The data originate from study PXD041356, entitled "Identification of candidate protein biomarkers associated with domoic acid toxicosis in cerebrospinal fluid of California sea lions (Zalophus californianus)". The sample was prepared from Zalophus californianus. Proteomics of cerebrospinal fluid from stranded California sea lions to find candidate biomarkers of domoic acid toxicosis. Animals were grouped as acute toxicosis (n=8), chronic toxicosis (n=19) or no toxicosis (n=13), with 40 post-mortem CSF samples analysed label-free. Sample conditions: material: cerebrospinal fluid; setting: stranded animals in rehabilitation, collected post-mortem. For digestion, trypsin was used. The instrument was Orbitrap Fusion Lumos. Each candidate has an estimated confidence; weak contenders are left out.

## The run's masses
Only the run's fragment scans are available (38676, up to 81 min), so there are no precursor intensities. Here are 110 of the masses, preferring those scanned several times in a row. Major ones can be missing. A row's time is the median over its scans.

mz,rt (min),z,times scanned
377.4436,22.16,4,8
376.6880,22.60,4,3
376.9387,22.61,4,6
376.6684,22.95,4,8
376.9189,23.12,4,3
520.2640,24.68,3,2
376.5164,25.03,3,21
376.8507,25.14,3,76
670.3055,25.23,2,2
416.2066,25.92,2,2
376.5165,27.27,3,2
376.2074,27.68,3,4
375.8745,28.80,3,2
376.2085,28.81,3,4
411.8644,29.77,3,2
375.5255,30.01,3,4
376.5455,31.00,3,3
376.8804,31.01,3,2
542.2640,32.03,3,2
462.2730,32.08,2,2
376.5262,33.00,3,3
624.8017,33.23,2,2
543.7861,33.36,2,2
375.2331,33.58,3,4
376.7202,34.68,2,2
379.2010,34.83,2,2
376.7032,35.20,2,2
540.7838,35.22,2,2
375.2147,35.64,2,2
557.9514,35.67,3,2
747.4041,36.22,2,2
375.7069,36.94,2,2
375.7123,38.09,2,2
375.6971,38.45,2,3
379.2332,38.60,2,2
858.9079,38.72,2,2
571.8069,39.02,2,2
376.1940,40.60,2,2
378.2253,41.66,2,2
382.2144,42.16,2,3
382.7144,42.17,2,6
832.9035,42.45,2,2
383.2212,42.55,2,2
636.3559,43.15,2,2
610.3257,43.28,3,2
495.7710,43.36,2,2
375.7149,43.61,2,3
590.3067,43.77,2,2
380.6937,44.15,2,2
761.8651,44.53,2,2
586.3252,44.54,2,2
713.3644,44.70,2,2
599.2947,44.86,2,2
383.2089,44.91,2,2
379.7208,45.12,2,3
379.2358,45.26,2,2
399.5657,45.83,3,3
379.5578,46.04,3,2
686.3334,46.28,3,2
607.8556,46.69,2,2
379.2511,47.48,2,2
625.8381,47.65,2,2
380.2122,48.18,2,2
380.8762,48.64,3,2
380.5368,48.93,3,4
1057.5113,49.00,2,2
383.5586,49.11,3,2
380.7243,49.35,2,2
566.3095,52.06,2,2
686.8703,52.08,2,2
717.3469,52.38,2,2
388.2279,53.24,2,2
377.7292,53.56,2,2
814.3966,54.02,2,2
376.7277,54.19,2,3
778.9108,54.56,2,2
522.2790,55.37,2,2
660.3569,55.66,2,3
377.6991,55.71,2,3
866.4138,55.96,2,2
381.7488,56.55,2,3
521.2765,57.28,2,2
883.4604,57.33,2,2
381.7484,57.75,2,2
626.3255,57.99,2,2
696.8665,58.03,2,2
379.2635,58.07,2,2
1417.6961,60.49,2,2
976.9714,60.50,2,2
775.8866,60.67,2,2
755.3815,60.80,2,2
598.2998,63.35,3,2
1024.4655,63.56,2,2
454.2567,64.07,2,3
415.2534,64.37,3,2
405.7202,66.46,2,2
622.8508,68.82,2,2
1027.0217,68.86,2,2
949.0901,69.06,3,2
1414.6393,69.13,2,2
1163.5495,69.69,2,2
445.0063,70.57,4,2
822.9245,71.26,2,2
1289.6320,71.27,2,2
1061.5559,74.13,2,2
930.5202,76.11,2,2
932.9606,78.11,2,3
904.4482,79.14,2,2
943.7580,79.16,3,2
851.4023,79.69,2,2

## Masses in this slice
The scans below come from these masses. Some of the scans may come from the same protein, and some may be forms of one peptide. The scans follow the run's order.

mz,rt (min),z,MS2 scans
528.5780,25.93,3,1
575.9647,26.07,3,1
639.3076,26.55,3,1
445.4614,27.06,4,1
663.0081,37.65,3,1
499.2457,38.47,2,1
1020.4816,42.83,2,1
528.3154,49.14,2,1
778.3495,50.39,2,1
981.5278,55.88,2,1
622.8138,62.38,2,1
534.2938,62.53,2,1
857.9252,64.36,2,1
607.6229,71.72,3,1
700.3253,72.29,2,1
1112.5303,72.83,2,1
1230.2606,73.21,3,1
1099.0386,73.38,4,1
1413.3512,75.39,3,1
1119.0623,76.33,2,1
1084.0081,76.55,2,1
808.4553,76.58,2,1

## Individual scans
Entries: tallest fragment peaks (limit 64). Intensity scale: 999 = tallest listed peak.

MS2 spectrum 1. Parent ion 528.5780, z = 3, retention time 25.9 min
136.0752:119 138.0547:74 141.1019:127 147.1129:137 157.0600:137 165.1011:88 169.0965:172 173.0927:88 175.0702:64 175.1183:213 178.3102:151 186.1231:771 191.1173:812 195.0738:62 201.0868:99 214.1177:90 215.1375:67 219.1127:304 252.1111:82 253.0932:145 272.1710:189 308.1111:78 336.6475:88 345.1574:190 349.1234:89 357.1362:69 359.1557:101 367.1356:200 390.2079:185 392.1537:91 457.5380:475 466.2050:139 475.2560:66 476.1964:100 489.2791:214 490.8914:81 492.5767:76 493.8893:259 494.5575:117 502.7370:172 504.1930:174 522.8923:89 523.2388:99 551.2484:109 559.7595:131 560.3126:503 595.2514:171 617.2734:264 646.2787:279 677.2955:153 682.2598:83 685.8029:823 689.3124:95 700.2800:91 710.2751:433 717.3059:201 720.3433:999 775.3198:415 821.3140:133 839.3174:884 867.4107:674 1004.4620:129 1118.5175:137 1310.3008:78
Suggested sequence: NVHDNHFC(+57.02)AVNTR [0.99]
From: Coronin (CORO2B, A0A6J2BB21)
Labelled peaks:
136.0752 119 unknown
138.0547 74 unknown
141.1019 127 unknown
147.1129 137 unknown
157.0600 137 unknown
165.1011 88 unknown
169.0965 172 unknown
173.0927 88 unknown
175.0702 64 unknown
175.1183 213 y(1)
178.3102 151 unknown
186.1231 771 a(2)
191.1173 812 unknown
195.0738 62 unknown
201.0868 99 unknown
214.1177 90 b(2)
215.1375 67 unknown
219.1127 304 unknown
252.1111 82 unknown
253.0932 145 int HD
272.1710 189 unknown
308.1111 78 unknown
336.6475 88 unknown
345.1574 190 unknown
349.1234 89 unknown
357.1362 69 unknown
359.1557 101 b(6)++
367.1356 200 int HDN
390.2079 185 y(3)
392.1537 91 unknown
457.5380 475 y(11)+++
466.2050 139 b(4)
475.2560 66 unknown
476.1964 100 unknown
489.2791 214 y(4)
490.8914 81 unknown
492.5767 76 unknown
493.8893 259 unknown
494.5575 117 unknown
502.7370 172 y(8)++
504.1930 174 b(8)-NH3++
522.8923 89 unknown
523.2388 99 unknown
551.2484 109 y(9)-NH3++
559.7595 131 y(9)++
560.3126 503 y(5)
595.2514 171 unknown
617.2734 264 y(10)++
646.2787 279 unknown
677.2955 153 y(11)-NH3++
682.2598 83 unknown
685.8029 823 y(11)++
689.3124 95 a(6)
700.2800 91 b(6)-NH3
710.2751 433 unknown
717.3059 201 b(6)
720.3433 999 y(6)
775.3198 415 unknown
821.3140 133 unknown
839.3174 884 unknown
867.4107 674 y(7)
1004.4620 129 y(8)
1118.5175 137 y(9)
1310.3008 78 unknown

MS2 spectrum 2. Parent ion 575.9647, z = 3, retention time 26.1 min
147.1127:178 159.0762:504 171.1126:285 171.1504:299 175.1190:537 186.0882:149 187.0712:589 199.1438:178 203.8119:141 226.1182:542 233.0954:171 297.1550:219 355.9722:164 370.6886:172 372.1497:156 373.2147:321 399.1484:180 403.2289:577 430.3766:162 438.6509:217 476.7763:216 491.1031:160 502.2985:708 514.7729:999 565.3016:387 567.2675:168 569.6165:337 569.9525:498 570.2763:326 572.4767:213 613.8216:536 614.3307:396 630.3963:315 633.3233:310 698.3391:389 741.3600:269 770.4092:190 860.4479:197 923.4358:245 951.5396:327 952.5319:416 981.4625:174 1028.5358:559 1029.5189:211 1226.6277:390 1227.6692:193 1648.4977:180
Suggested sequence: GEANKPTPADN(+0.98)KVIDR [0.99]
From: Microtubule-associated protein 6 (MAP6, A0A6J2C4T3)
Labelled peaks:
147.1127 178 unknown
159.0762 504 a(2)
171.1126 285 unknown
171.1504 299 unknown
175.1190 537 y(1)
186.0882 149 int AN
187.0712 589 b(2)
199.1438 178 unknown
203.8119 141 unknown
226.1182 542 unknown
233.0954 171 unknown
297.1550 219 unknown
355.9722 164 unknown
370.6886 172 unknown
372.1497 156 b(4)
373.2147 321 y(6)++
399.1484 180 int PADN(+0.98)
403.2289 577 y(3)
430.3766 162 unknown
438.6509 217 unknown
476.7763 216 unknown
491.1031 160 unknown
502.2985 708 y(4)
514.7729 999 y(9)++
565.3016 387 y(10)++
567.2675 168 unknown
569.6165 337 unknown
569.9525 498 prec-H2O+++
570.2763 326 unknown
572.4767 213 unknown
613.8216 536 y(11)++
614.3307 396 unknown
630.3963 315 y(5)
633.3233 310 unknown
698.3391 389 b(7)
741.3600 269 unknown
770.4092 190 y(14)++
860.4479 197 y(7)
923.4358 245 unknown
951.5396 327 unknown
952.5319 416 unknown
981.4625 174 b(10)
1028.5358 559 y(9)
1029.5189 211 unknown
1226.6277 390 y(11)
1227.6692 193 unknown
1648.4977 180 unknown

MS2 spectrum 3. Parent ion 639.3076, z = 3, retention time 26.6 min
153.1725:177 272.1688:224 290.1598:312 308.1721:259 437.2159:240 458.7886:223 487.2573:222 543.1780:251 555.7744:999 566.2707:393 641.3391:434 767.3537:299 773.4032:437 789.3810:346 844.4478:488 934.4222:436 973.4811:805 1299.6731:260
Suggested sequence: unknown

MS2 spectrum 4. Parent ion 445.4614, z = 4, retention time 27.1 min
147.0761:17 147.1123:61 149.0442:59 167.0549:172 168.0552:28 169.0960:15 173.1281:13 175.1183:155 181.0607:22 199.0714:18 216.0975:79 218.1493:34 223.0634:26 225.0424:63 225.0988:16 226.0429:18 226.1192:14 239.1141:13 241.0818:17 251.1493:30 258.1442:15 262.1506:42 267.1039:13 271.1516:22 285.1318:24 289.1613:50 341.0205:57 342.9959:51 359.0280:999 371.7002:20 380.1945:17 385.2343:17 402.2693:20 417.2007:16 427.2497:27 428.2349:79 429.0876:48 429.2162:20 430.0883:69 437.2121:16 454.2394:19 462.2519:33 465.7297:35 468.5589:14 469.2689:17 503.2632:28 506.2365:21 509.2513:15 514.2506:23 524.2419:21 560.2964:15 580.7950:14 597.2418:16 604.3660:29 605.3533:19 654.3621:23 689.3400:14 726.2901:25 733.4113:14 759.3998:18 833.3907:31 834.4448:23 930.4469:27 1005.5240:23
Suggested sequence: NESGGHAVPPGSETHFR [0.90]
From: BolA-like protein 1 (BOLA1, A0A6J2E449)
Labelled peaks:
147.0761 17 unknown
147.1123 61 unknown
149.0442 59 unknown
167.0549 172 unknown
168.0552 28 unknown
169.0960 15 unknown
173.1281 13 unknown
175.1183 155 y(1)
181.0607 22 unknown
199.0714 18 unknown
216.0975 79 a(2)
218.1493 34 unknown
223.0634 26 unknown
225.0424 63 unknown
225.0988 16 unknown
226.0429 18 unknown
226.1192 14 unknown
239.1141 13 unknown
241.0818 17 unknown
251.1493 30 unknown
258.1442 15 unknown
262.1506 42 unknown
267.1039 13 unknown
271.1516 22 unknown
285.1318 24 unknown
289.1613 50 unknown
341.0205 57 unknown
342.9959 51 unknown
359.0280 999 unknown
371.7002 20 unknown
380.1945 17 unknown
385.2343 17 unknown
402.2693 20 unknown
417.2007 16 y(7)++
427.2497 27 unknown
428.2349 79 unknown
429.0876 48 unknown
429.2162 20 unknown
430.0883 69 unknown
437.2121 16 unknown
454.2394 19 unknown
462.2519 33 unknown
465.7297 35 y(8)++
468.5589 14 unknown
469.2689 17 unknown
503.2632 28 unknown
506.2365 21 unknown
509.2513 15 unknown
514.2506 23 y(9)++
524.2419 21 unknown
560.2964 15 y(4)
580.7950 14 unknown
597.2418 16 unknown
604.3660 29 unknown
605.3533 19 unknown
654.3621 23 unknown
689.3400 14 y(5)
726.2901 25 unknown
733.4113 14 unknown
759.3998 18 unknown
833.3907 31 y(7)
834.4448 23 unknown
930.4469 27 y(8)
1005.5240 23 unknown

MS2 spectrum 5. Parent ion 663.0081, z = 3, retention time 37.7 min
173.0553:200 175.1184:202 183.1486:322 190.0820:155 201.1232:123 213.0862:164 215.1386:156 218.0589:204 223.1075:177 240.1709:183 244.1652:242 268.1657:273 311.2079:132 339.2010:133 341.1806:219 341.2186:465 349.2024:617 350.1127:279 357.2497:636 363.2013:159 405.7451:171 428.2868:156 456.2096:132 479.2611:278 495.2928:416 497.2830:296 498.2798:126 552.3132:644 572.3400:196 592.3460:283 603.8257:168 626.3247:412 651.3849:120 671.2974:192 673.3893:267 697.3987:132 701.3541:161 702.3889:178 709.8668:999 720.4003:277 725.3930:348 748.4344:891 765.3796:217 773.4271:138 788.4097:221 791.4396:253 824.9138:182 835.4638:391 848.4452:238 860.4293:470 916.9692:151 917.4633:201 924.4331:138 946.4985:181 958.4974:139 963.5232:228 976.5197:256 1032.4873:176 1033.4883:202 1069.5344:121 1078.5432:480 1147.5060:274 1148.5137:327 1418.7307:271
Suggested sequence: GPIATEPDKDQSPVGPGPPK [0.90]
From: Microtubule-associated protein 6 (MAP6, A0A6J2C4T3)
Labelled peaks:
173.0553 200 unknown
175.1184 202 unknown
183.1486 322 unknown
190.0820 155 unknown
201.1232 123 unknown
213.0862 164 int PD
215.1386 156 unknown
218.0589 204 unknown
223.1075 177 unknown
240.1709 183 a(3)
244.1652 242 y(2)
268.1657 273 b(3)
311.2079 132 a(4)
339.2010 133 b(4)
341.1806 219 int PDK
341.2186 465 y(3)
349.2024 617 unknown
350.1127 279 unknown
357.2497 636 unknown
363.2013 159 unknown
405.7451 171 unknown
428.2868 156 unknown
456.2096 132 int PDKD
479.2611 278 unknown
495.2928 416 y(5)
497.2830 296 unknown
498.2798 126 unknown
552.3132 644 y(6)
572.3400 196 unknown
592.3460 283 unknown
603.8257 168 y(12)++
626.3247 412 unknown
651.3849 120 y(7)
671.2974 192 int PDKDQS
673.3893 267 unknown
697.3987 132 unknown
701.3541 161 y(14)-NH3++
702.3889 178 unknown
709.8668 999 y(14)++
720.4003 277 unknown
725.3930 348 unknown
748.4344 891 y(8)
765.3796 217 y(15)-H2O++
773.4271 138 unknown
788.4097 221 unknown
791.4396 253 unknown
824.9138 182 y(16)++
835.4638 391 y(9)
848.4452 238 unknown
860.4293 470 y(17)++
916.9692 151 y(18)++
917.4633 201 y(18)++ iso1
924.4331 138 unknown
946.4985 181 y(10)-NH3
958.4974 139 unknown
963.5232 228 y(10)
976.5197 256 unknown
1032.4873 176 unknown
1033.4883 202 unknown
1069.5344 121 unknown
1078.5432 480 y(11)
1147.5060 274 unknown
1148.5137 327 unknown
1418.7307 271 y(14)
Probably co-isolated: RKPDEVLDDEDTGSAPLK, 3+, precursor 662.33. Ions: 357.25 (y(3)), 428.29 (y(4)), 497.28 (b(4)), 572.34 (y(6)), 626.32 (b(5)), 673.39 (y(7)), 725.39 (b(6)), 788.41 (y(8)), 1032.49 (y(10)), 1147.51 (y(11))

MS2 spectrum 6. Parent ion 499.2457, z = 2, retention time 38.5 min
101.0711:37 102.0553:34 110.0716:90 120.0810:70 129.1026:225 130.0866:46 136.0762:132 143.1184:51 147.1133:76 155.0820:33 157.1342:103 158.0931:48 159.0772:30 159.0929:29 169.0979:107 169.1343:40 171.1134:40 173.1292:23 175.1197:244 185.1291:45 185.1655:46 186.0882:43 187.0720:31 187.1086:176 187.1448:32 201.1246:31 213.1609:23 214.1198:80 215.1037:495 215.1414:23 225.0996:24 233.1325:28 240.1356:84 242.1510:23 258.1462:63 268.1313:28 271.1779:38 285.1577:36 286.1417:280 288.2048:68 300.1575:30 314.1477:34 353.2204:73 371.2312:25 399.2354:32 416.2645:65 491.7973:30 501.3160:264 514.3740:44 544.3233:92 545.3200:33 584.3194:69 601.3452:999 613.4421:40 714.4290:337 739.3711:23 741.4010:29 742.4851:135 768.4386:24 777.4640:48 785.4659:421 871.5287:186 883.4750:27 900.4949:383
Suggested sequence: no confident match
Seems to contain ions of: VNALGQQLR, 2+, precursor 499.79. Ions: 175.12 (y(1)), 214.12 (b(2)), 285.16 (b(3)), 288.20 (y(2)), 416.26 (y(3)), 544.32 (y(4)), 601.35 (y(5)), 714.43 (y(6)), 785.47 (y(7))

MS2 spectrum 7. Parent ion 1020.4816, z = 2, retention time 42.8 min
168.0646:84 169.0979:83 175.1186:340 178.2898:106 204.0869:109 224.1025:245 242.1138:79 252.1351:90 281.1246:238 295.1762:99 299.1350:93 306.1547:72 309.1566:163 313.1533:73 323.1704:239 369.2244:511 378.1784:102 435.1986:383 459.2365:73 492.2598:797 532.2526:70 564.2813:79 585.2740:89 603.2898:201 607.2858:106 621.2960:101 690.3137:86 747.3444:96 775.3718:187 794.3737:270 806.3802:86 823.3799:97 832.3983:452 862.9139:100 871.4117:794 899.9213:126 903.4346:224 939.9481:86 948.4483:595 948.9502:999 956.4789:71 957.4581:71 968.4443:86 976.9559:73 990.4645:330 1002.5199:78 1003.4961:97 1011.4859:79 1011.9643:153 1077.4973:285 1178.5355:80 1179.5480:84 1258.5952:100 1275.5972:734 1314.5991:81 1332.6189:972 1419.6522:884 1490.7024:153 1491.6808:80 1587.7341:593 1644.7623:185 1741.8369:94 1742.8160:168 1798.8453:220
Suggested sequence: SGPGPGPASGPTSSAGPADSVMR [0.99]
From: Microtubule-associated protein 6 (MAP6, A0A6J2C4T3)
Labelled peaks:
168.0646 84 unknown
169.0979 83 int PA
175.1186 340 y(1)
178.2898 106 unknown
204.0869 109 unknown
224.1025 245 b(3)-H2O
242.1138 79 b(3)
252.1351 90 int PGP
281.1246 238 b(4)-H2O
295.1762 99 unknown
299.1350 93 b(4)
306.1547 72 unknown
309.1566 163 int GPGP
313.1533 73 unknown
323.1704 239 int PGPA
369.2244 511 unknown
378.1784 102 b(5)-H2O
435.1986 383 b(6)-H2O
459.2365 73 unknown
492.2598 797 y(4)
532.2526 70 b(7)-H2O
564.2813 79 unknown
585.2740 89 unknown
603.2898 201 b(8)-H2O
607.2858 106 y(5)
621.2960 101 b(8)
690.3137 86 b(9)-H2O
747.3444 96 b(10)-H2O
775.3718 187 y(7)
794.3737 270 y(17)++
806.3802 86 unknown
823.3799 97 unknown
832.3983 452 y(8)
862.9139 100 unknown
871.4117 794 y(19)++
899.9213 126 y(20)++
903.4346 224 y(9)
939.9481 86 unknown
948.4483 595 y(21)++
948.9502 999 y(21)++ iso1
956.4789 71 unknown
957.4581 71 unknown
968.4443 86 y(22)-NH3++
976.9559 73 y(22)++
990.4645 330 y(10)
1002.5199 78 unknown
1003.4961 97 unknown
1011.4859 79 unknown
1011.9643 153 prec-NH3++
1077.4973 285 y(11)
1178.5355 80 y(12)
1179.5480 84 y(12) iso1
1258.5952 100 unknown
1275.5972 734 y(13)
1314.5991 81 y(14)-H2O
1332.6189 972 y(14)
1419.6522 884 y(15)
1490.7024 153 unknown
1491.6808 80 unknown
1587.7341 593 y(17)
1644.7623 185 y(18)
1741.8369 94 unknown
1742.8160 168 unknown
1798.8453 220 y(20)

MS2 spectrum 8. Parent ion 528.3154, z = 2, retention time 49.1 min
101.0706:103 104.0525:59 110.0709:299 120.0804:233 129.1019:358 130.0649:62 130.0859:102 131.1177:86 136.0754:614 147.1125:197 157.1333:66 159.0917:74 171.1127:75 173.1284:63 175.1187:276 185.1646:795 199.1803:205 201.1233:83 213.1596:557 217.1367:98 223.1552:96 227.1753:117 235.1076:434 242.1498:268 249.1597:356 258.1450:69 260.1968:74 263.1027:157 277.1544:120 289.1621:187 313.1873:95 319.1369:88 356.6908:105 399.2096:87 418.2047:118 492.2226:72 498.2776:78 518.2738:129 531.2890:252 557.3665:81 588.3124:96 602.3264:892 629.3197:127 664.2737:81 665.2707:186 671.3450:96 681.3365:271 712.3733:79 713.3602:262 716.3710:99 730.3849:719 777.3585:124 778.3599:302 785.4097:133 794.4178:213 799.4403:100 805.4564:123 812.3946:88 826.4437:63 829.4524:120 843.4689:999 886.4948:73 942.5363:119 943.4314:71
Suggested sequence: LVIQALENR [0.99]
From: NIF3-like protein 1 (NIF3L1, A0A6J2CR90)
Labelled peaks:
101.0706 103 imm(Q)
104.0525 59 unknown
110.0709 299 unknown
120.0804 233 unknown
129.1019 358 unknown
130.0649 62 unknown
130.0859 102 unknown
131.1177 86 unknown
136.0754 614 unknown
147.1125 197 unknown
157.1333 66 unknown
159.0917 74 unknown
171.1127 75 unknown
173.1284 63 unknown
175.1187 276 y(1)
185.1646 795 a(2)
199.1803 205 unknown
201.1233 83 unknown
213.1596 557 b(2)
217.1367 98 unknown
223.1552 96 unknown
227.1753 117 unknown
235.1076 434 unknown
242.1498 268 int IQ
249.1597 356 unknown
258.1450 69 unknown
260.1968 74 unknown
263.1027 157 unknown
277.1544 120 unknown
289.1621 187 y(2)
313.1873 95 int IQA
319.1369 88 unknown
356.6908 105 y(6)-H2O++
399.2096 87 unknown
418.2047 118 y(3)
492.2226 72 unknown
498.2776 78 unknown
518.2738 129 unknown
531.2890 252 y(4)
557.3665 81 unknown
588.3124 96 unknown
602.3264 892 y(5)
629.3197 127 unknown
664.2737 81 unknown
665.2707 186 unknown
671.3450 96 unknown
681.3365 271 unknown
712.3733 79 y(6)-H2O
713.3602 262 y(6)-NH3
716.3710 99 unknown
730.3849 719 y(6)
777.3585 124 unknown
778.3599 302 unknown
785.4097 133 unknown
794.4178 213 unknown
799.4403 100 unknown
805.4564 123 unknown
812.3946 88 unknown
826.4437 63 y(7)-NH3
829.4524 120 unknown
843.4689 999 y(7)
886.4948 73 unknown
942.5363 119 y(8)
943.4314 71 unknown

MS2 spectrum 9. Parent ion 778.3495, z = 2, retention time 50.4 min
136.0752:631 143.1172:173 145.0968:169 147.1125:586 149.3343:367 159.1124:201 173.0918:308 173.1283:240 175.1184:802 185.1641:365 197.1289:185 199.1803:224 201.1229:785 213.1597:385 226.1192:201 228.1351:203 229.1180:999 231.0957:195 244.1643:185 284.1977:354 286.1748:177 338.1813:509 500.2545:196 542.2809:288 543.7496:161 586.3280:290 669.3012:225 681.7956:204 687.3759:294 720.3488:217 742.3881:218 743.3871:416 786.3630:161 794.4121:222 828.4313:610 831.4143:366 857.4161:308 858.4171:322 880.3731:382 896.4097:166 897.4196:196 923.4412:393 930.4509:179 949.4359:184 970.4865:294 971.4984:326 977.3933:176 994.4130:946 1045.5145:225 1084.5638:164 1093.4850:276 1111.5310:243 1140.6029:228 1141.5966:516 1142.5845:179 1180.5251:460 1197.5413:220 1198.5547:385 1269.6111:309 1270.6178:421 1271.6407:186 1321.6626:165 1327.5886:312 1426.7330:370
Suggested sequence: VEFSVNC(+57.02)TEDLDK [0.90]
From: NIF3-like protein 1 (NIF3L1, A0A6J2CR90)
Labelled peaks:
136.0752 631 unknown
143.1172 173 unknown
145.0968 169 unknown
147.1125 586 y(1)
149.3343 367 unknown
159.1124 201 unknown
173.0918 308 unknown
173.1283 240 unknown
175.1184 802 unknown
185.1641 365 unknown
197.1289 185 unknown
199.1803 224 unknown
201.1229 785 a(2)
213.1597 385 unknown
226.1192 201 unknown
228.1351 203 unknown
229.1180 999 b(2)
231.0957 195 unknown
244.1643 185 unknown
284.1977 354 unknown
286.1748 177 unknown
338.1813 509 unknown
500.2545 196 unknown
542.2809 288 unknown
543.7496 161 unknown
586.3280 290 unknown
669.3012 225 unknown
681.7956 204 unknown
687.3759 294 unknown
720.3488 217 y(6)
742.3881 218 unknown
743.3871 416 unknown
786.3630 161 unknown
794.4121 222 unknown
828.4313 610 unknown
831.4143 366 unknown
857.4161 308 unknown
858.4171 322 unknown
880.3731 382 y(7)
896.4097 166 unknown
897.4196 196 unknown
923.4412 393 unknown
930.4509 179 unknown
949.4359 184 unknown
970.4865 294 unknown
971.4984 326 unknown
977.3933 176 y(8)-NH3
994.4130 946 y(8)
1045.5145 225 unknown
1084.5638 164 unknown
1093.4850 276 y(9)
1111.5310 243 unknown
1140.6029 228 unknown
1141.5966 516 unknown
1142.5845 179 unknown
1180.5251 460 y(10)
1197.5413 220 unknown
1198.5547 385 unknown
1269.6111 309 unknown
1270.6178 421 unknown
1271.6407 186 unknown
1321.6626 165 unknown
1327.5886 312 y(11)
1426.7330 370 unknown

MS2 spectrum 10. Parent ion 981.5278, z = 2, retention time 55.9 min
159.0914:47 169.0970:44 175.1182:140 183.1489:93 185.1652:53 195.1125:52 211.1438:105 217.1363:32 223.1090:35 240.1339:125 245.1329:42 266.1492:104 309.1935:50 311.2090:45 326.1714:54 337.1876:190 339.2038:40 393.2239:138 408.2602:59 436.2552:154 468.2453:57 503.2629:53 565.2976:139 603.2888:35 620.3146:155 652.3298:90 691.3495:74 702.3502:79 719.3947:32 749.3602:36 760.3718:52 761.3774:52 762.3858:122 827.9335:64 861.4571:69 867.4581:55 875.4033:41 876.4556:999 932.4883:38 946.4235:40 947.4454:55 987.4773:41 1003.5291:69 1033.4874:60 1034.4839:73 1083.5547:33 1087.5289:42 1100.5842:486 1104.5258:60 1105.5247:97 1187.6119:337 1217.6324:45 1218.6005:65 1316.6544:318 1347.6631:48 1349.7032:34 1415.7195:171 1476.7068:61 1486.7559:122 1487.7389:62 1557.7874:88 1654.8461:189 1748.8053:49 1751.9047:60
Suggested sequence: PLPPAAVESPAAVAAPAYNR [0.99]
From: Heat shock protein beta-1 (HSPB1, A0A6J2EKI0)
Labelled peaks:
159.0914 47 unknown
169.0970 44 int PA
175.1182 140 y(1)
183.1489 93 a(2)
185.1652 53 unknown
195.1125 52 int PP
211.1438 105 b(2)
217.1363 32 unknown
223.1090 35 unknown
240.1339 125 int PAA
245.1329 42 unknown
266.1492 104 int PPA
309.1935 50 unknown
311.2090 45 unknown
326.1714 54 unknown
337.1876 190 int PPAA
339.2038 40 int PAAV
393.2239 138 unknown
408.2602 59 unknown
436.2552 154 int PPAAV
468.2453 57 int PAAVE
503.2629 53 unknown
565.2976 139 int PPAAVE
603.2888 35 y(5)-NH3
620.3146 155 y(5)
652.3298 90 unknown
691.3495 74 y(6)
702.3502 79 unknown
719.3947 32 unknown
749.3602 36 unknown
760.3718 52 unknown
761.3774 52 unknown
762.3858 122 y(7)
827.9335 64 y(17)++
861.4571 69 y(8)
867.4581 55 y(18)-H2O++
875.4033 41 unknown
876.4556 999 y(18)++
932.4883 38 y(9)
946.4235 40 unknown
947.4454 55 unknown
987.4773 41 unknown
1003.5291 69 y(10)
1033.4874 60 unknown
1034.4839 73 unknown
1083.5547 33 y(11)-NH3
1087.5289 42 unknown
1100.5842 486 y(11)
1104.5258 60 unknown
1105.5247 97 unknown
1187.6119 337 y(12)
1217.6324 45 unknown
1218.6005 65 unknown
1316.6544 318 y(13)
1347.6631 48 unknown
1349.7032 34 unknown
1415.7195 171 y(14)
1476.7068 61 unknown
1486.7559 122 y(15)
1487.7389 62 unknown
1557.7874 88 y(16)
1654.8461 189 y(17)
1748.8053 49 unknown
1751.9047 60 y(18)

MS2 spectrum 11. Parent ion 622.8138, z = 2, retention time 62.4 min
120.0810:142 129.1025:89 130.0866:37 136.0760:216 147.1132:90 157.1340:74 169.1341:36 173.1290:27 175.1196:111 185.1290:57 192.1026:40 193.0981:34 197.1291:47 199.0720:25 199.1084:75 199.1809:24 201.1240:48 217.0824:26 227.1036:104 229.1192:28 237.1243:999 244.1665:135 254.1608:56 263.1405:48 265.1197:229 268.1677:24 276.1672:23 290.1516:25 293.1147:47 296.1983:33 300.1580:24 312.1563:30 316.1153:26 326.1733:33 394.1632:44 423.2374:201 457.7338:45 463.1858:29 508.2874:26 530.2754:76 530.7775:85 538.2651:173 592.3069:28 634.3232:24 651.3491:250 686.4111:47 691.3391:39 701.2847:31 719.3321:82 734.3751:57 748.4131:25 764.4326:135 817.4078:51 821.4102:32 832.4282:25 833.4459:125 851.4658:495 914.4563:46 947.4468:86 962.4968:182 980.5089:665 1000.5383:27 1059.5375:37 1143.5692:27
Suggested sequence: TYESLIDFTR [0.99]
From: Hydroxyacyl-coenzyme A dehydrogenase, mitochondrial (HADH, A0A6J2DGV2)
Labelled peaks:
120.0810 142 imm(F)
129.1025 89 unknown
130.0866 37 unknown
136.0760 216 imm(Y)
147.1132 90 unknown
157.1340 74 unknown
169.1341 36 unknown
173.1290 27 int SL-CO
175.1196 111 y(1)
185.1290 57 unknown
192.1026 40 unknown
193.0981 34 unknown
197.1291 47 unknown
199.0720 25 int ES-H2O
199.1084 75 unknown
199.1809 24 unknown
201.1240 48 int SL
217.0824 26 int ES
227.1036 104 unknown
229.1192 28 int ID
237.1243 999 a(2)
244.1665 135 unknown
254.1608 56 unknown
263.1405 48 unknown
265.1197 229 b(2)
268.1677 24 unknown
276.1672 23 y(2)
290.1516 25 unknown
293.1147 47 int YE
296.1983 33 unknown
300.1580 24 unknown
312.1563 30 unknown
316.1153 26 unknown
326.1733 33 unknown
394.1632 44 b(3)
423.2374 201 y(3)
457.7338 45 unknown
463.1858 29 b(4)-H2O
508.2874 26 unknown
530.2754 76 unknown
530.7775 85 unknown
538.2651 173 y(4)
592.3069 28 unknown
634.3232 24 y(5)-NH3
651.3491 250 y(5)
686.4111 47 unknown
691.3391 39 unknown
701.2847 31 unknown
719.3321 82 unknown
734.3751 57 unknown
748.4131 25 unknown
764.4326 135 y(6)
817.4078 51 unknown
821.4102 32 unknown
832.4282 25 unknown
833.4459 125 unknown
851.4658 495 y(7)
914.4563 46 unknown
947.4468 86 unknown
962.4968 182 y(8)-H2O
980.5089 665 y(8)
1000.5383 27 unknown
1059.5375 37 unknown
1143.5692 27 y(9)

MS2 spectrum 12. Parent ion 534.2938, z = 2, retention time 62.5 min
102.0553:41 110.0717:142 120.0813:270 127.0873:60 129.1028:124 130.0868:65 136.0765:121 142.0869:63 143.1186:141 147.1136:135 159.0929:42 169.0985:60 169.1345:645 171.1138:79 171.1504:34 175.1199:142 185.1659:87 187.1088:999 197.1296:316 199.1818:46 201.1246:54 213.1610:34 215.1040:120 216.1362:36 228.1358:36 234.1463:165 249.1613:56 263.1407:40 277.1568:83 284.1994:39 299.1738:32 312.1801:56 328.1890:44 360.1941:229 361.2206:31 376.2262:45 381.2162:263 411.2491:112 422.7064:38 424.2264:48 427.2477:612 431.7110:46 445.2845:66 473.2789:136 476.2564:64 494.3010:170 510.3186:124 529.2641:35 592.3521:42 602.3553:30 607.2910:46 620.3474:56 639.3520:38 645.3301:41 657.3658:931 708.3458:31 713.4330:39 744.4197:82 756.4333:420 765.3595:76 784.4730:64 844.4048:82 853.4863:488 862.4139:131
Suggested sequence: DVPVYLFSK [0.99]
From: Glucose 1,6-bisphosphate synthase isoform X1 (PGM2L1, A0A6J2BUC2)
Labelled peaks:
102.0553 41 unknown
110.0717 142 unknown
120.0813 270 imm(F)
127.0873 60 unknown
129.1028 124 y(1)-H2O
130.0868 65 y(1)-NH3
136.0765 121 imm(Y)
142.0869 63 unknown
143.1186 141 unknown
147.1136 135 y(1)
159.0929 42 unknown
169.0985 60 unknown
169.1345 645 int VP-CO
171.1138 79 unknown
171.1504 34 unknown
175.1199 142 unknown
185.1659 87 unknown
187.1088 999 a(2)
197.1296 316 int VP
199.1818 46 unknown
201.1246 54 unknown
213.1610 34 unknown
215.1040 120 b(2)
216.1362 36 y(2)-H2O
228.1358 36 unknown
234.1463 165 y(2)
249.1613 56 int YL-CO
263.1407 40 int VY
277.1568 83 int YL
284.1994 39 unknown
299.1738 32 unknown
312.1801 56 unknown
328.1890 44 unknown
360.1941 229 int PVY
361.2206 31 unknown
376.2262 45 int VYL
381.2162 263 y(3)
411.2491 112 unknown
422.7064 38 unknown
424.2264 48 int YLF
427.2477 612 y(7)++
431.7110 46 unknown
445.2845 66 unknown
473.2789 136 int PVYL
476.2564 64 unknown
494.3010 170 y(4)
510.3186 124 unknown
529.2641 35 unknown
592.3521 42 unknown
602.3553 30 unknown
607.2910 46 unknown
620.3474 56 int PVYLF
639.3520 38 y(5)-H2O
645.3301 41 unknown
657.3658 931 y(5)
708.3458 31 unknown
713.4330 39 unknown
744.4197 82 unknown
756.4333 420 y(6)
765.3595 76 unknown
784.4730 64 unknown
844.4048 82 unknown
853.4863 488 y(7)
862.4139 131 unknown
Probably co-isolated: AVLVDLEPGTMDSVR, 3+, precursor 534.61. Ions: 171.11 (b(2)), 175.12 (y(1)), 284.20 (b(3)), 361.22 (y(3)), 607.29 (y(5)), 765.36 (y(7)), 862.41 (y(8))

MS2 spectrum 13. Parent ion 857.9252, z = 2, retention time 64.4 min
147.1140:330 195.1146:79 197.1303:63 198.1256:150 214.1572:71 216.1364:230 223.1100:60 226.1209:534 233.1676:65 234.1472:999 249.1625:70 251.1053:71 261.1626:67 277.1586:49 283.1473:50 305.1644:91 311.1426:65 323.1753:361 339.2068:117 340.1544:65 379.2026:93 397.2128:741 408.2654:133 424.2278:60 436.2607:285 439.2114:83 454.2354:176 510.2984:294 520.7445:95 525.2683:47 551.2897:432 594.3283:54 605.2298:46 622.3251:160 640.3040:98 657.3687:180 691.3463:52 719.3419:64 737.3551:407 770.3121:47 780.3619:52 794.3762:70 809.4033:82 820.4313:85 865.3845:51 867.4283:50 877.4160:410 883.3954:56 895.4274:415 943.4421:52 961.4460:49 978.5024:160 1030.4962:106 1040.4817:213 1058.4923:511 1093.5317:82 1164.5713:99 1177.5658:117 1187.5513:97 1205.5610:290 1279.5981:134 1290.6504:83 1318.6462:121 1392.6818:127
Suggested sequence: no reliable match

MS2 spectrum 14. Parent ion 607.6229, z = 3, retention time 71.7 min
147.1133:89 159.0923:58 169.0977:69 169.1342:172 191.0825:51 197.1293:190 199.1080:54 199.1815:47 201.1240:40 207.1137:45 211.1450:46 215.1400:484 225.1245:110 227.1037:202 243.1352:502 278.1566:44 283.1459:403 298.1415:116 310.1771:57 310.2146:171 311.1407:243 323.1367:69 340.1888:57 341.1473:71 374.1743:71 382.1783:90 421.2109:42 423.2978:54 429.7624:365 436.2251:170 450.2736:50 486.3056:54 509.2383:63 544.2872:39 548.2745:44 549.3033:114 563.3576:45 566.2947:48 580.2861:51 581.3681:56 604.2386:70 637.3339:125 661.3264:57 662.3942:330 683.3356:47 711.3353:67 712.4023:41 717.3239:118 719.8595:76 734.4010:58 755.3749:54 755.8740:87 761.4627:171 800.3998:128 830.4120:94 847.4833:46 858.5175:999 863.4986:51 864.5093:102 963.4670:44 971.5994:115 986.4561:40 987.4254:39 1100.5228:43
Suggested sequence: no confident match
Seems to contain ions of: ELLPVLISAMK, 2+, precursor 607.37. Ions: 147.11 (y(1)), 243.14 (b(2)), 436.23 (y(4)), 549.30 (y(5)), 662.39 (y(6)), 761.46 (y(7)), 858.52 (y(8)), 971.60 (y(9))

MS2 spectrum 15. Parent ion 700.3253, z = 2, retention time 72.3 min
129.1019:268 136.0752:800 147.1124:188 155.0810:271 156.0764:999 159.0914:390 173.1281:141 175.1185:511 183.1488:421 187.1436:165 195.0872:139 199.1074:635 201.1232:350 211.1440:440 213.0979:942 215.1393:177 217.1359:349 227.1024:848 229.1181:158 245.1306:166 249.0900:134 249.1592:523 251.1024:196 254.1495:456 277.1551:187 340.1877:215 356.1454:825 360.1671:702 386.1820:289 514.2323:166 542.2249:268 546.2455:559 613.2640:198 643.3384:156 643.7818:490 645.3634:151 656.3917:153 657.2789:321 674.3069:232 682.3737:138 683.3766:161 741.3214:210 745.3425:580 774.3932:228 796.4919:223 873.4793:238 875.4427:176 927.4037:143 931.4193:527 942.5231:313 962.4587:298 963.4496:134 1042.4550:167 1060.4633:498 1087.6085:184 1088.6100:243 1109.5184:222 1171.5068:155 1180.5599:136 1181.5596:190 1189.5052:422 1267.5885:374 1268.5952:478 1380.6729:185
Suggested sequence: LPEEWAQWFGH [0.99]
From: Heat shock protein beta-1 (HSPB1, A0A6J2EKI0)
Labelled peaks:
129.1019 268 unknown
136.0752 800 unknown
147.1124 188 unknown
155.0810 271 unknown
156.0764 999 y(1)
159.0914 390 imm(W)
173.1281 141 unknown
175.1185 511 unknown
183.1488 421 a(2)
187.1436 165 unknown
195.0872 139 y(2)-H2O
199.1074 635 unknown
201.1232 350 unknown
211.1440 440 b(2)
213.0979 942 y(2)
215.1393 177 unknown
217.1359 349 unknown
227.1024 848 unknown
229.1181 158 unknown
245.1306 166 unknown
249.0900 134 unknown
249.1592 523 unknown
251.1024 196 unknown
254.1495 456 unknown
277.1551 187 unknown
340.1877 215 b(3)
356.1454 825 int PEE
360.1671 702 y(3)
386.1820 289 int WAQ
514.2323 166 unknown
542.2249 268 int PEEW
546.2455 559 y(4)
613.2640 198 int PEEWA
643.3384 156 unknown
643.7818 490 y(10)++
645.3634 151 unknown
656.3917 153 unknown
657.2789 321 y(5)-NH3
674.3069 232 y(5)
682.3737 138 unknown
683.3766 161 unknown
741.3214 210 int PEEWAQ
745.3425 580 y(6)
774.3932 228 unknown
796.4919 223 unknown
873.4793 238 unknown
875.4427 176 unknown
927.4037 143 unknown
931.4193 527 y(7)
942.5231 313 unknown
962.4587 298 unknown
963.4496 134 unknown
1042.4550 167 y(8)-H2O
1060.4633 498 y(8)
1087.6085 184 unknown
1088.6100 243 unknown
1109.5184 222 unknown
1171.5068 155 unknown
1180.5599 136 unknown
1181.5596 190 unknown
1189.5052 422 y(9)
1267.5885 374 unknown
1268.5952 478 unknown
1380.6729 185 unknown

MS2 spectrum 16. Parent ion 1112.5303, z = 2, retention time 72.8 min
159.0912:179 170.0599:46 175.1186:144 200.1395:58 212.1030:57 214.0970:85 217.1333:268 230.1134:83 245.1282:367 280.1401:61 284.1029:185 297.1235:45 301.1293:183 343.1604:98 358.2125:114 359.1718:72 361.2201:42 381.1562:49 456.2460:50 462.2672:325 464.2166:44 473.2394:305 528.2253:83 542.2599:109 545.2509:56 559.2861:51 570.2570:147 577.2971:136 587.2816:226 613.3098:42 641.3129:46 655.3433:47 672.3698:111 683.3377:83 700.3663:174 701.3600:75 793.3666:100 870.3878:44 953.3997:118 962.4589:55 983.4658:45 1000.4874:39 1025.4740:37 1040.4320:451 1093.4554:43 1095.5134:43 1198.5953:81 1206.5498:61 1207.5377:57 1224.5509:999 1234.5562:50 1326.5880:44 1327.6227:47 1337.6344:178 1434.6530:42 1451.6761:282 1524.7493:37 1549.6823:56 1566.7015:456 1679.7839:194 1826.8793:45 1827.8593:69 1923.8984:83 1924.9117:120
Suggested sequence: WNPFIDNIIASC(+57.02)SEDTSVR [0.90]
From: Coronin (CORO2B, A0A6J2BB21)
Labelled peaks:
159.0912 179 imm(W)
170.0599 46 unknown
175.1186 144 y(1)
200.1395 58 unknown
212.1030 57 int NP
214.0970 85 unknown
217.1333 268 int PF-CO
230.1134 83 unknown
245.1282 367 int PF
280.1401 61 unknown
284.1029 185 b(2)-NH3
297.1235 45 unknown
301.1293 183 b(2)
343.1604 98 int IDN
358.2125 114 int PFI
359.1718 72 int NPF
361.2201 42 y(3)
381.1562 49 b(3)-NH3
456.2460 50 int IDNI
462.2672 325 y(4)
464.2166 44 unknown
473.2394 305 int PFID
528.2253 83 b(4)-NH3
542.2599 109 unknown
545.2509 56 b(4)
559.2861 51 y(5)-H2O
570.2570 147 unknown
577.2971 136 y(5)
587.2816 226 int PFIDN
613.3098 42 unknown
641.3129 46 b(5)-NH3
655.3433 47 unknown
672.3698 111 unknown
683.3377 83 unknown
700.3663 174 int PFIDNI
701.3600 75 unknown
793.3666 100 y(7)
870.3878 44 unknown
953.3997 118 y(8)
962.4589 55 y(17)++
983.4658 45 b(8)-NH3
1000.4874 39 b(8)
1025.4740 37 unknown
1040.4320 451 y(9)
1093.4554 43 y(10)-H2O
1095.5134 43 unknown
1198.5953 81 unknown
1206.5498 61 y(11)-H2O
1207.5377 57 unknown
1224.5509 999 y(11)
1234.5562 50 unknown
1326.5880 44 unknown
1327.6227 47 unknown
1337.6344 178 y(12)
1434.6530 42 y(13)-NH3
1451.6761 282 y(13)
1524.7493 37 unknown
1549.6823 56 y(14)-NH3
1566.7015 456 y(14)
1679.7839 194 y(15)
1826.8793 45 unknown
1827.8593 69 unknown
1923.8984 83 y(17)
1924.9117 120 y(17) iso1

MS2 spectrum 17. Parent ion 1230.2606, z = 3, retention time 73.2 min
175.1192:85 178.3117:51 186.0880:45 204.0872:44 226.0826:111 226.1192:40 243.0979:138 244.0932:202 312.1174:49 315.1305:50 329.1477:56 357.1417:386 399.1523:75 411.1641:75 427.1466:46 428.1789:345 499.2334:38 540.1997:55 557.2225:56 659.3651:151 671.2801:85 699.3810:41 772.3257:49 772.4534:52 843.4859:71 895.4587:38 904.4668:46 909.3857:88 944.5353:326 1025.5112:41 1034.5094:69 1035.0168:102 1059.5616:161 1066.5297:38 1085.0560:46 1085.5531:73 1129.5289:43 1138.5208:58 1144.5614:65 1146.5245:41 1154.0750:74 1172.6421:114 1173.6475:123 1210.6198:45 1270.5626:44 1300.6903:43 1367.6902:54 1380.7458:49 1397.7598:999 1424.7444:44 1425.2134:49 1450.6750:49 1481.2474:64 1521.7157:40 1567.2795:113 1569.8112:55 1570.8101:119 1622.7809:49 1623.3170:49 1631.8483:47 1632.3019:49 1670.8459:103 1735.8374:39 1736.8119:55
Suggested sequence: (+42.01)-AENAEGDLNSNLLHTPYHTGDPQLDTAIGQWLR [0.99]
From: Glucose 1,6-bisphosphate synthase isoform X1 (PGM2L1, A0A6J2BUC2)
Labelled peaks:
175.1192 85 y(1)
178.3117 51 unknown
186.0880 45 int NA
204.0872 44 unknown
226.0826 111 int EN-H2O
226.1192 40 int PQ
243.0979 138 b(2)
244.0932 202 int EN
312.1174 49 unknown
315.1305 50 int ENA
329.1477 56 a(3)
357.1417 386 b(3)
399.1523 75 unknown
411.1641 75 int HTGD
427.1466 46 unknown
428.1789 345 b(4)
499.2334 38 int HTPY
540.1997 55 b(5)-NH3
557.2225 56 b(5)
659.3651 151 y(5)
671.2801 85 int PYHTGD
699.3810 41 y(12)++
772.3257 49 unknown
772.4534 52 y(6)
843.4859 71 y(7)
895.4587 38 y(16)-H2O++
904.4668 46 y(16)++
909.3857 88 unknown
944.5353 326 y(8)
1025.5112 41 y(18)-H2O++
1034.5094 69 y(18)++
1035.0168 102 y(18)++ iso1
1059.5616 161 y(9)
1066.5297 38 unknown
1085.0560 46 y(19)++
1085.5531 73 y(19)++ iso1
1129.5289 43 unknown
1138.5208 58 unknown
1144.5614 65 y(20)-H2O++
1146.5245 41 b(21)++
1154.0750 74 unknown
1172.6421 114 y(10)
1173.6475 123 y(10) iso1
1210.6198 45 unknown
1270.5626 44 b(12)
1300.6903 43 y(11)
1367.6902 54 unknown
1380.7458 49 y(12)-NH3
1397.7598 999 y(12)
1424.7444 44 unknown
1425.2134 49 unknown
1450.6750 49 b(27)-NH3++
1481.2474 64 unknown
1521.7157 40 unknown
1567.2795 113 unknown
1569.8112 55 y(14)
1570.8101 119 unknown
1622.7809 49 y(29)-NH3++
1623.3170 49 unknown
1631.8483 47 unknown
1632.3019 49 unknown
1670.8459 103 y(15)
1735.8374 39 unknown
1736.8119 55 unknown

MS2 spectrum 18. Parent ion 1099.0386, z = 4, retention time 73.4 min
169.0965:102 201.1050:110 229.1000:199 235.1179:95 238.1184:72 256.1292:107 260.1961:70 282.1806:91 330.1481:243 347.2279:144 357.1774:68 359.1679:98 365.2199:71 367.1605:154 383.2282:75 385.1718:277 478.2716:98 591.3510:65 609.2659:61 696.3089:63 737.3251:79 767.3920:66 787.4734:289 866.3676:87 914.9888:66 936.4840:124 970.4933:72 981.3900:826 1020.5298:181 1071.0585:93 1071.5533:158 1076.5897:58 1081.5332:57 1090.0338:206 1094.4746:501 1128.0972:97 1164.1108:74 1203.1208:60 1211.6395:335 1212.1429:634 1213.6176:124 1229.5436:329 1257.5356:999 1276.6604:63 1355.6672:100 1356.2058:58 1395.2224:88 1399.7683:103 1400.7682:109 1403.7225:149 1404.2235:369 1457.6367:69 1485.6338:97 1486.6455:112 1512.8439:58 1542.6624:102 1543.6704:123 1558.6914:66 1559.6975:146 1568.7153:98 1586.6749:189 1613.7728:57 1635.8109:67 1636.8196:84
Suggested sequence: RSDSYQEDIYPMTPGTEPALTPDEWLGGINRDPVLMSLK via the M+1 peak [0.35] / RSDSYQEDIYPMTPGTEPALTPDEWLGGIN(+0.98)RDPVLMSLK [0.30] / something unlisted [0.35]
Deamidation and a 13C precursor both add about 1 Da.
From: Coronin (CORO2B, A0A6J2BB21), if the peptide is right
Labelled peaks for the first candidate:
169.0965 102 int PA
201.1050 110 int PM-CO
229.1000 199 int PM
235.1179 95 unknown
238.1184 72 int TPG-H2O
256.1292 107 int TPG
260.1961 70 y(2)
282.1806 91 int PAL
330.1481 243 int PMT
347.2279 144 y(3)
357.1774 68 int TPGT
359.1679 98 b(3)
365.2199 71 unknown
367.1605 154 unknown
383.2282 75 int PALT
385.1718 277 int PGTE
478.2716 98 y(4)
591.3510 65 y(5)
609.2659 61 b(5)
696.3089 63 unknown
737.3251 79 b(6)
767.3920 66 unknown
787.4734 289 y(7)
866.3676 87 b(7)
914.9888 66 unknown
936.4840 124 unknown
970.4933 72 unknown
981.3900 826 b(8)
1020.5298 181 y(18)++
1071.0585 93 y(19)++
1071.5533 158 y(19)++ iso1
1076.5897 58 unknown
1081.5332 57 unknown
1090.0338 206 unknown
1094.4746 501 b(9)
1128.0972 97 unknown
1164.1108 74 unknown
1203.1208 60 y(22)-NH3++
1211.6395 335 y(22)++
1212.1429 634 y(22)++ iso1
1213.6176 124 unknown
1229.5436 329 a(10)
1257.5356 999 b(10)
1276.6604 63 unknown
1355.6672 100 unknown
1356.2058 58 unknown
1395.2224 88 y(26)-NH3++
1399.7683 103 y(13)
1400.7682 109 y(13) iso1
1403.7225 149 y(26)++
1404.2235 369 y(26)++ iso1
1457.6367 69 a(12)
1485.6338 97 b(12)
1486.6455 112 b(12) iso1
1512.8439 58 y(14)
1542.6624 102 unknown
1543.6704 123 unknown
1558.6914 66 a(13)
1559.6975 146 a(13) iso1
1568.7153 98 unknown
1586.6749 189 b(13)
1613.7728 57 unknown
1635.8109 67 unknown
1636.8196 84 unknown

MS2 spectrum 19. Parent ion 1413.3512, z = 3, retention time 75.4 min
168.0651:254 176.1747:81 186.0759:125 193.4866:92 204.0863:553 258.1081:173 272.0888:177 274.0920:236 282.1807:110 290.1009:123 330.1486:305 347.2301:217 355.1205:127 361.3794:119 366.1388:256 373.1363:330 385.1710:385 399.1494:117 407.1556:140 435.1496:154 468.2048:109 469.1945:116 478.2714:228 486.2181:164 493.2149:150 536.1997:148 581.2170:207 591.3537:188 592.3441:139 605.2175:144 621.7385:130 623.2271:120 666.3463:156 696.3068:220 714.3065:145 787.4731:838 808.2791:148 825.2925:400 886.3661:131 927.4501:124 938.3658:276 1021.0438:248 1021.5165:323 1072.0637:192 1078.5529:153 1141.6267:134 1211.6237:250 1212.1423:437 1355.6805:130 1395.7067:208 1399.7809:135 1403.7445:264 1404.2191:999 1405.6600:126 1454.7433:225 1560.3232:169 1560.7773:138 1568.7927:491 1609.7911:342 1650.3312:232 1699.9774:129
Suggested sequence: SDSYQEDIYPMTPGTEPALTPDEWLGGIN(+0.98)RDPVLMSLK via the M+1 peak [0.90]
From: Coronin (CORO2B, A0A6J2BB21)
Labelled peaks:
168.0651 254 unknown
176.1747 81 unknown
186.0759 125 unknown
193.4866 92 unknown
204.0863 553 unknown
258.1081 173 int QE
272.0888 177 b(3)-H2O
274.0920 236 unknown
282.1807 110 int PAL
290.1009 123 b(3)
330.1486 305 int PMT
347.2301 217 y(3)
355.1205 127 unknown
361.3794 119 unknown
366.1388 256 unknown
373.1363 330 int QED
385.1710 385 int PGTE
399.1494 117 unknown
407.1556 140 unknown
435.1496 154 b(4)-H2O
468.2048 109 unknown
469.1945 116 unknown
478.2714 228 y(4)
486.2181 164 int QEDI
493.2149 150 int YPMT
536.1997 148 int YQED
581.2170 207 b(5)
591.3537 188 y(5)
592.3441 139 unknown
605.2175 144 unknown
621.7385 130 unknown
623.2271 120 unknown
666.3463 156 unknown
696.3068 220 unknown
714.3065 145 unknown
787.4731 838 y(7)
808.2791 148 b(7)-NH3
825.2925 400 b(7)
886.3661 131 unknown
927.4501 124 unknown
938.3658 276 b(8)
1021.0438 248 y(18)++
1021.5165 323 unknown
1072.0637 192 unknown
1078.5529 153 unknown
1141.6267 134 unknown
1211.6237 250 unknown
1212.1423 437 y(22)++
1355.6805 130 y(25)++
1395.7067 208 y(26)-NH3++
1399.7809 135 unknown
1403.7445 264 unknown
1404.2191 999 y(26)++
1405.6600 126 unknown
1454.7433 225 y(27)++
1560.3232 169 unknown
1560.7773 138 unknown
1568.7927 491 y(29)++
1609.7911 342 unknown
1650.3312 232 y(30)++
1699.9774 129 unknown

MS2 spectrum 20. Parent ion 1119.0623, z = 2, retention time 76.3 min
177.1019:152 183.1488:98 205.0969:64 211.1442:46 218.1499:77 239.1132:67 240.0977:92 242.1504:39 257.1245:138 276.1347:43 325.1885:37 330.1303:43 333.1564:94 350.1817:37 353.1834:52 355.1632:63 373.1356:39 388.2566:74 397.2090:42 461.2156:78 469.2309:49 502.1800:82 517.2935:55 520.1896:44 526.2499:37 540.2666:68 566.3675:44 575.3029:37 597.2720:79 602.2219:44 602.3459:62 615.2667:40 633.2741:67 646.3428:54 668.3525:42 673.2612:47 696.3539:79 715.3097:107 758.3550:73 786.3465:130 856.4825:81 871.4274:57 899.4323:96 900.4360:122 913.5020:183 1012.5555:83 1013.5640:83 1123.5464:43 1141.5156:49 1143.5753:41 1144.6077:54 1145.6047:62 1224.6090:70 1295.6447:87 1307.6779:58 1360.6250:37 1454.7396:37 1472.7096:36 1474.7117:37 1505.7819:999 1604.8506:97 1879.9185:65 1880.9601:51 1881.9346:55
Suggested sequence: DSTSELVPIATQTYEAWLGR [0.90]
From: Melanotransferrin (MELTF, A0A6J2CDX5)
Labelled peaks:
177.1019 152 unknown
183.1488 98 unknown
205.0969 64 unknown
211.1442 46 unknown
218.1499 77 unknown
239.1132 67 unknown
240.0977 92 unknown
242.1504 39 unknown
257.1245 138 unknown
276.1347 43 unknown
325.1885 37 unknown
330.1303 43 unknown
333.1564 94 unknown
350.1817 37 unknown
353.1834 52 unknown
355.1632 63 unknown
373.1356 39 b(4)-H2O
388.2566 74 unknown
397.2090 42 unknown
461.2156 78 unknown
469.2309 49 unknown
502.1800 82 b(5)-H2O
517.2935 55 unknown
520.1896 44 b(5)
526.2499 37 unknown
540.2666 68 unknown
566.3675 44 unknown
575.3029 37 unknown
597.2720 79 unknown
602.2219 44 unknown
602.3459 62 y(5)
615.2667 40 b(6)-H2O
633.2741 67 b(6)
646.3428 54 unknown
668.3525 42 unknown
673.2612 47 unknown
696.3539 79 y(12)-NH3++
715.3097 107 unknown
758.3550 73 unknown
786.3465 130 unknown
856.4825 81 unknown
871.4274 57 unknown
899.4323 96 unknown
900.4360 122 unknown
913.5020 183 unknown
1012.5555 83 unknown
1013.5640 83 unknown
1123.5464 43 y(9)
1141.5156 49 unknown
1143.5753 41 unknown
1144.6077 54 unknown
1145.6047 62 unknown
1224.6090 70 y(10)
1295.6447 87 y(11)
1307.6779 58 unknown
1360.6250 37 unknown
1454.7396 37 unknown
1472.7096 36 unknown
1474.7117 37 unknown
1505.7819 999 y(13)
1604.8506 97 y(14)
1879.9185 65 unknown
1880.9601 51 unknown
1881.9346 55 unknown

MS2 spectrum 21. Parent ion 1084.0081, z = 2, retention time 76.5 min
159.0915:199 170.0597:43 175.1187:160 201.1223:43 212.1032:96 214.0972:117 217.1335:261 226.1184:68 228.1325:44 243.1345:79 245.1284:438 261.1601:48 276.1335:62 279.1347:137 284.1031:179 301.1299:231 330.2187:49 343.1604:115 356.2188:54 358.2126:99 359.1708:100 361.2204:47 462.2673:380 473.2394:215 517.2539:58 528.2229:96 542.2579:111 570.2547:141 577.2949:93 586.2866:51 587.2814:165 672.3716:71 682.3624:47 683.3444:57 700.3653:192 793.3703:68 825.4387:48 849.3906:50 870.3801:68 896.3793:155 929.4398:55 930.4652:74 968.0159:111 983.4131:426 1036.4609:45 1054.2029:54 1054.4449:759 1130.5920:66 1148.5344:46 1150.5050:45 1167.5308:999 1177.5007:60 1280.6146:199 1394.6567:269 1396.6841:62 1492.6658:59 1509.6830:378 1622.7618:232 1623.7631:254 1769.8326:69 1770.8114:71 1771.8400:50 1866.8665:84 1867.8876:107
Against scan 16, this peptide measures about 57.04 Da lighter. Recurring here: scan 16's b(2), y(1), y(3), y(4), y(5) and y(7). Shifted by that mass: that scan's y(11) to 1167.53, y(12) to 1280.61, y(13) to 1394.66, y(14) to 1509.68, y(15) to 1622.76.
Suggested sequence: WNPFIDNIIASCSEDTSVR [0.99]
From: Coronin (CORO2B, A0A6J2BB21)
Labelled peaks:
159.0915 199 imm(W)
170.0597 43 unknown
175.1187 160 y(1)
201.1223 43 unknown
212.1032 96 int NP
214.0972 117 unknown
217.1335 261 int PF-CO
226.1184 68 unknown
228.1325 44 int NI
243.1345 79 unknown
245.1284 438 int PF
261.1601 48 int FI
276.1335 62 unknown
279.1347 137 unknown
284.1031 179 b(2)-NH3
301.1299 231 b(2)
330.2187 49 unknown
343.1604 115 int IDN
356.2188 54 unknown
358.2126 99 int PFI
359.1708 100 int NPF
361.2204 47 y(3)
462.2673 380 y(4)
473.2394 215 int PFID
517.2539 58 unknown
528.2229 96 b(4)-NH3
542.2579 111 unknown
570.2547 141 unknown
577.2949 93 y(5)
586.2866 51 unknown
587.2814 165 int PFIDN
672.3716 71 unknown
682.3624 47 unknown
683.3444 57 unknown
700.3653 192 int PFIDNI
793.3703 68 y(7)
825.4387 48 unknown
849.3906 50 unknown
870.3801 68 b(7)-NH3
896.3793 155 y(8)
929.4398 55 unknown
930.4652 74 unknown
968.0159 111 unknown
983.4131 426 y(9)
1036.4609 45 unknown
1054.2029 54 unknown
1054.4449 759 y(10)
1130.5920 66 unknown
1148.5344 46 unknown
1150.5050 45 y(11)-NH3
1167.5308 999 y(11)
1177.5007 60 unknown
1280.6146 199 y(12)
1394.6567 269 y(13)
1396.6841 62 unknown
1492.6658 59 y(14)-NH3
1509.6830 378 y(14)
1622.7618 232 y(15)
1623.7631 254 y(15) iso1
1769.8326 69 y(16)
1770.8114 71 unknown
1771.8400 50 unknown
1866.8665 84 unknown
1867.8876 107 unknown

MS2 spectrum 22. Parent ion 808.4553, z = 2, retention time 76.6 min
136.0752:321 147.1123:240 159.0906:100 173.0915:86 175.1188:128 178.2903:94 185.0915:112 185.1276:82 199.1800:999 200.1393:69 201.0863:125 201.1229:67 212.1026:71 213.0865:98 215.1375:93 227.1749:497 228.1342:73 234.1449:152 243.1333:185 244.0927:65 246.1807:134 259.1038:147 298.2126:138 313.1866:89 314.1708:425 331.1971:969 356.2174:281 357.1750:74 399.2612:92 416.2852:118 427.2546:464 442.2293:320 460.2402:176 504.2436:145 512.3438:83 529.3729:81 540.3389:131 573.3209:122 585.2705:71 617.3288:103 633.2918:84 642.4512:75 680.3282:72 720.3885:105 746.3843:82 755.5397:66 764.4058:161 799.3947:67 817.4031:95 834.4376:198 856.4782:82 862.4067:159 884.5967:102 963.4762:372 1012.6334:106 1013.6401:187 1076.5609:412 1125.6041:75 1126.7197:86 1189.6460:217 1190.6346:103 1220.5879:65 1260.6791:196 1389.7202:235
Suggested sequence: LIEALIENFLEPSK [0.99]
From: Glucose 1,6-bisphosphate synthase isoform X1 (PGM2L1, A0A6J2BUC2)
Labelled peaks:
136.0752 321 unknown
147.1123 240 y(1)
159.0906 100 unknown
173.0915 86 int EA-CO
175.1188 128 unknown
178.2903 94 unknown
185.0915 112 int PS
185.1276 82 int AL
199.1800 999 a(2)
200.1393 69 unknown
201.0863 125 int EA
201.1229 67 unknown
212.1026 71 unknown
213.0865 98 unknown
215.1375 93 int IE-CO
227.1749 497 b(2)
228.1342 73 unknown
234.1449 152 y(2)
243.1333 185 int IE
244.0927 65 int EN
246.1807 134 unknown
259.1038 147 unknown
298.2126 138 int ALI
313.1866 89 y(3)-H2O
314.1708 425 y(3)-NH3
331.1971 969 y(3)
356.2174 281 b(3)
357.1750 74 int IEN
399.2612 92 a(4)
416.2852 118 unknown
427.2546 464 b(4)
442.2293 320 y(4)-H2O
460.2402 176 y(4)
504.2436 145 int IENF
512.3438 83 a(5)
529.3729 81 unknown
540.3389 131 b(5)
573.3209 122 y(5)
585.2705 71 unknown
617.3288 103 unknown
633.2918 84 unknown
642.4512 75 unknown
680.3282 72 unknown
720.3885 105 y(6)
746.3843 82 unknown
755.5397 66 unknown
764.4058 161 unknown
799.3947 67 unknown
817.4031 95 y(7)-NH3
834.4376 198 y(7)
856.4782 82 unknown
862.4067 159 unknown
884.5967 102 unknown
963.4762 372 y(8)
1012.6334 106 unknown
1013.6401 187 unknown
1076.5609 412 y(9)
1125.6041 75 unknown
1126.7197 86 unknown
1189.6460 217 y(10)
1190.6346 103 unknown
1220.5879 65 unknown
1260.6791 196 y(11)
1389.7202 235 y(12)
Probably co-isolated: ETSGNLEQLLLAVVK, 2+, precursor 807.46. Ions: 246.18 (y(2)), 416.29 (y(4)), 529.37 (y(5)), 642.45 (y(6)), 755.54 (y(7)), 1012.63 (y(9))

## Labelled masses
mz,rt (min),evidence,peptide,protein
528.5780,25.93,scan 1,NVHDNHFC(+57.02)AVNTR,CORO2B
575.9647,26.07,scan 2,GEANKPTPADN(+0.98)KVIDR,MAP6
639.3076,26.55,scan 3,unknown,-
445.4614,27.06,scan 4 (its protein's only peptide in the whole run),NESGGHAVPPGSETHFR,BOLA1 (rests on one peptide)
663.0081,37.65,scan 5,GPIATEPDKDQSPVGPGPPK,MAP6
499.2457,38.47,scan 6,unknown,-
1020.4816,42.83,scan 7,SGPGPGPASGPTSSAGPADSVMR,MAP6
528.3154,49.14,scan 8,LVIQALENR,NIF3L1
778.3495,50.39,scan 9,VEFSVNC(+57.02)TEDLDK,NIF3L1
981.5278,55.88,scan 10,PLPPAAVESPAAVAAPAYNR,HSPB1
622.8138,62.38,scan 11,TYESLIDFTR,HADH
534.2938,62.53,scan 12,DVPVYLFSK,PGM2L1
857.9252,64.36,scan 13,unknown,-
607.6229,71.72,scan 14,unknown,-
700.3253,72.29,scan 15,LPEEWAQWFGH,HSPB1
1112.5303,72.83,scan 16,WNPFIDNIIASC(+57.02)SEDTSVR,CORO2B
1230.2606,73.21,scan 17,(+42.01)-AENAEGDLNSNLLHTPYHTGDPQLDTAIGQWLR,PGM2L1
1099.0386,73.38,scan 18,RSDSYQEDIYPMTPGTEPALTPDEWLGGINRDPVLMSLK via the M+1 peak (only a guess),"CORO2B, if the peptide is right"
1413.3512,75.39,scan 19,SDSYQEDIYPMTPGTEPALTPDEWLGGIN(+0.98)RDPVLMSLK via the M+1 peak,CORO2B
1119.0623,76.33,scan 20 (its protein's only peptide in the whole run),DSTSELVPIATQTYEAWLGR,MELTF (rests on one peptide)
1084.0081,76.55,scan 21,WNPFIDNIIASCSEDTSVR,CORO2B
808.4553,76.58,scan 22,LIEALIENFLEPSK,PGM2L1

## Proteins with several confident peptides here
- Scans 1, 16, 19 and 21: 3 peptides of Coronin (CORO2B, A0A6J2BB21). These scans cover residues 39-51, 95-113 and 361-398 of its 480 residues. Scan 18 may belong here too.
- Scans 2, 5 and 7: 3 peptides of Microtubule-associated protein 6 (MAP6, A0A6J2C4T3). These scans cover residues 105-127, 347-362 and 458-477 of its 878 residues.
- Scans 8 and 9: 2 peptides of NIF3-like protein 1 (NIF3L1, A0A6J2CR90). These scans cover residues 112-120 and 169-181 of its 377 residues.
- Scans 10 and 15: 2 peptides of Heat shock protein beta-1 (HSPB1, A0A6J2EKI0). These scans cover residues 39-49 and 58-77 of its 207 residues.
- Scans 12, 17 and 22: 3 peptides of Glucose 1,6-bisphosphate synthase isoform X1 (PGM2L1, A0A6J2BUC2). These scans cover residues 2-34, 142-150 and 601-614 of its 622 residues.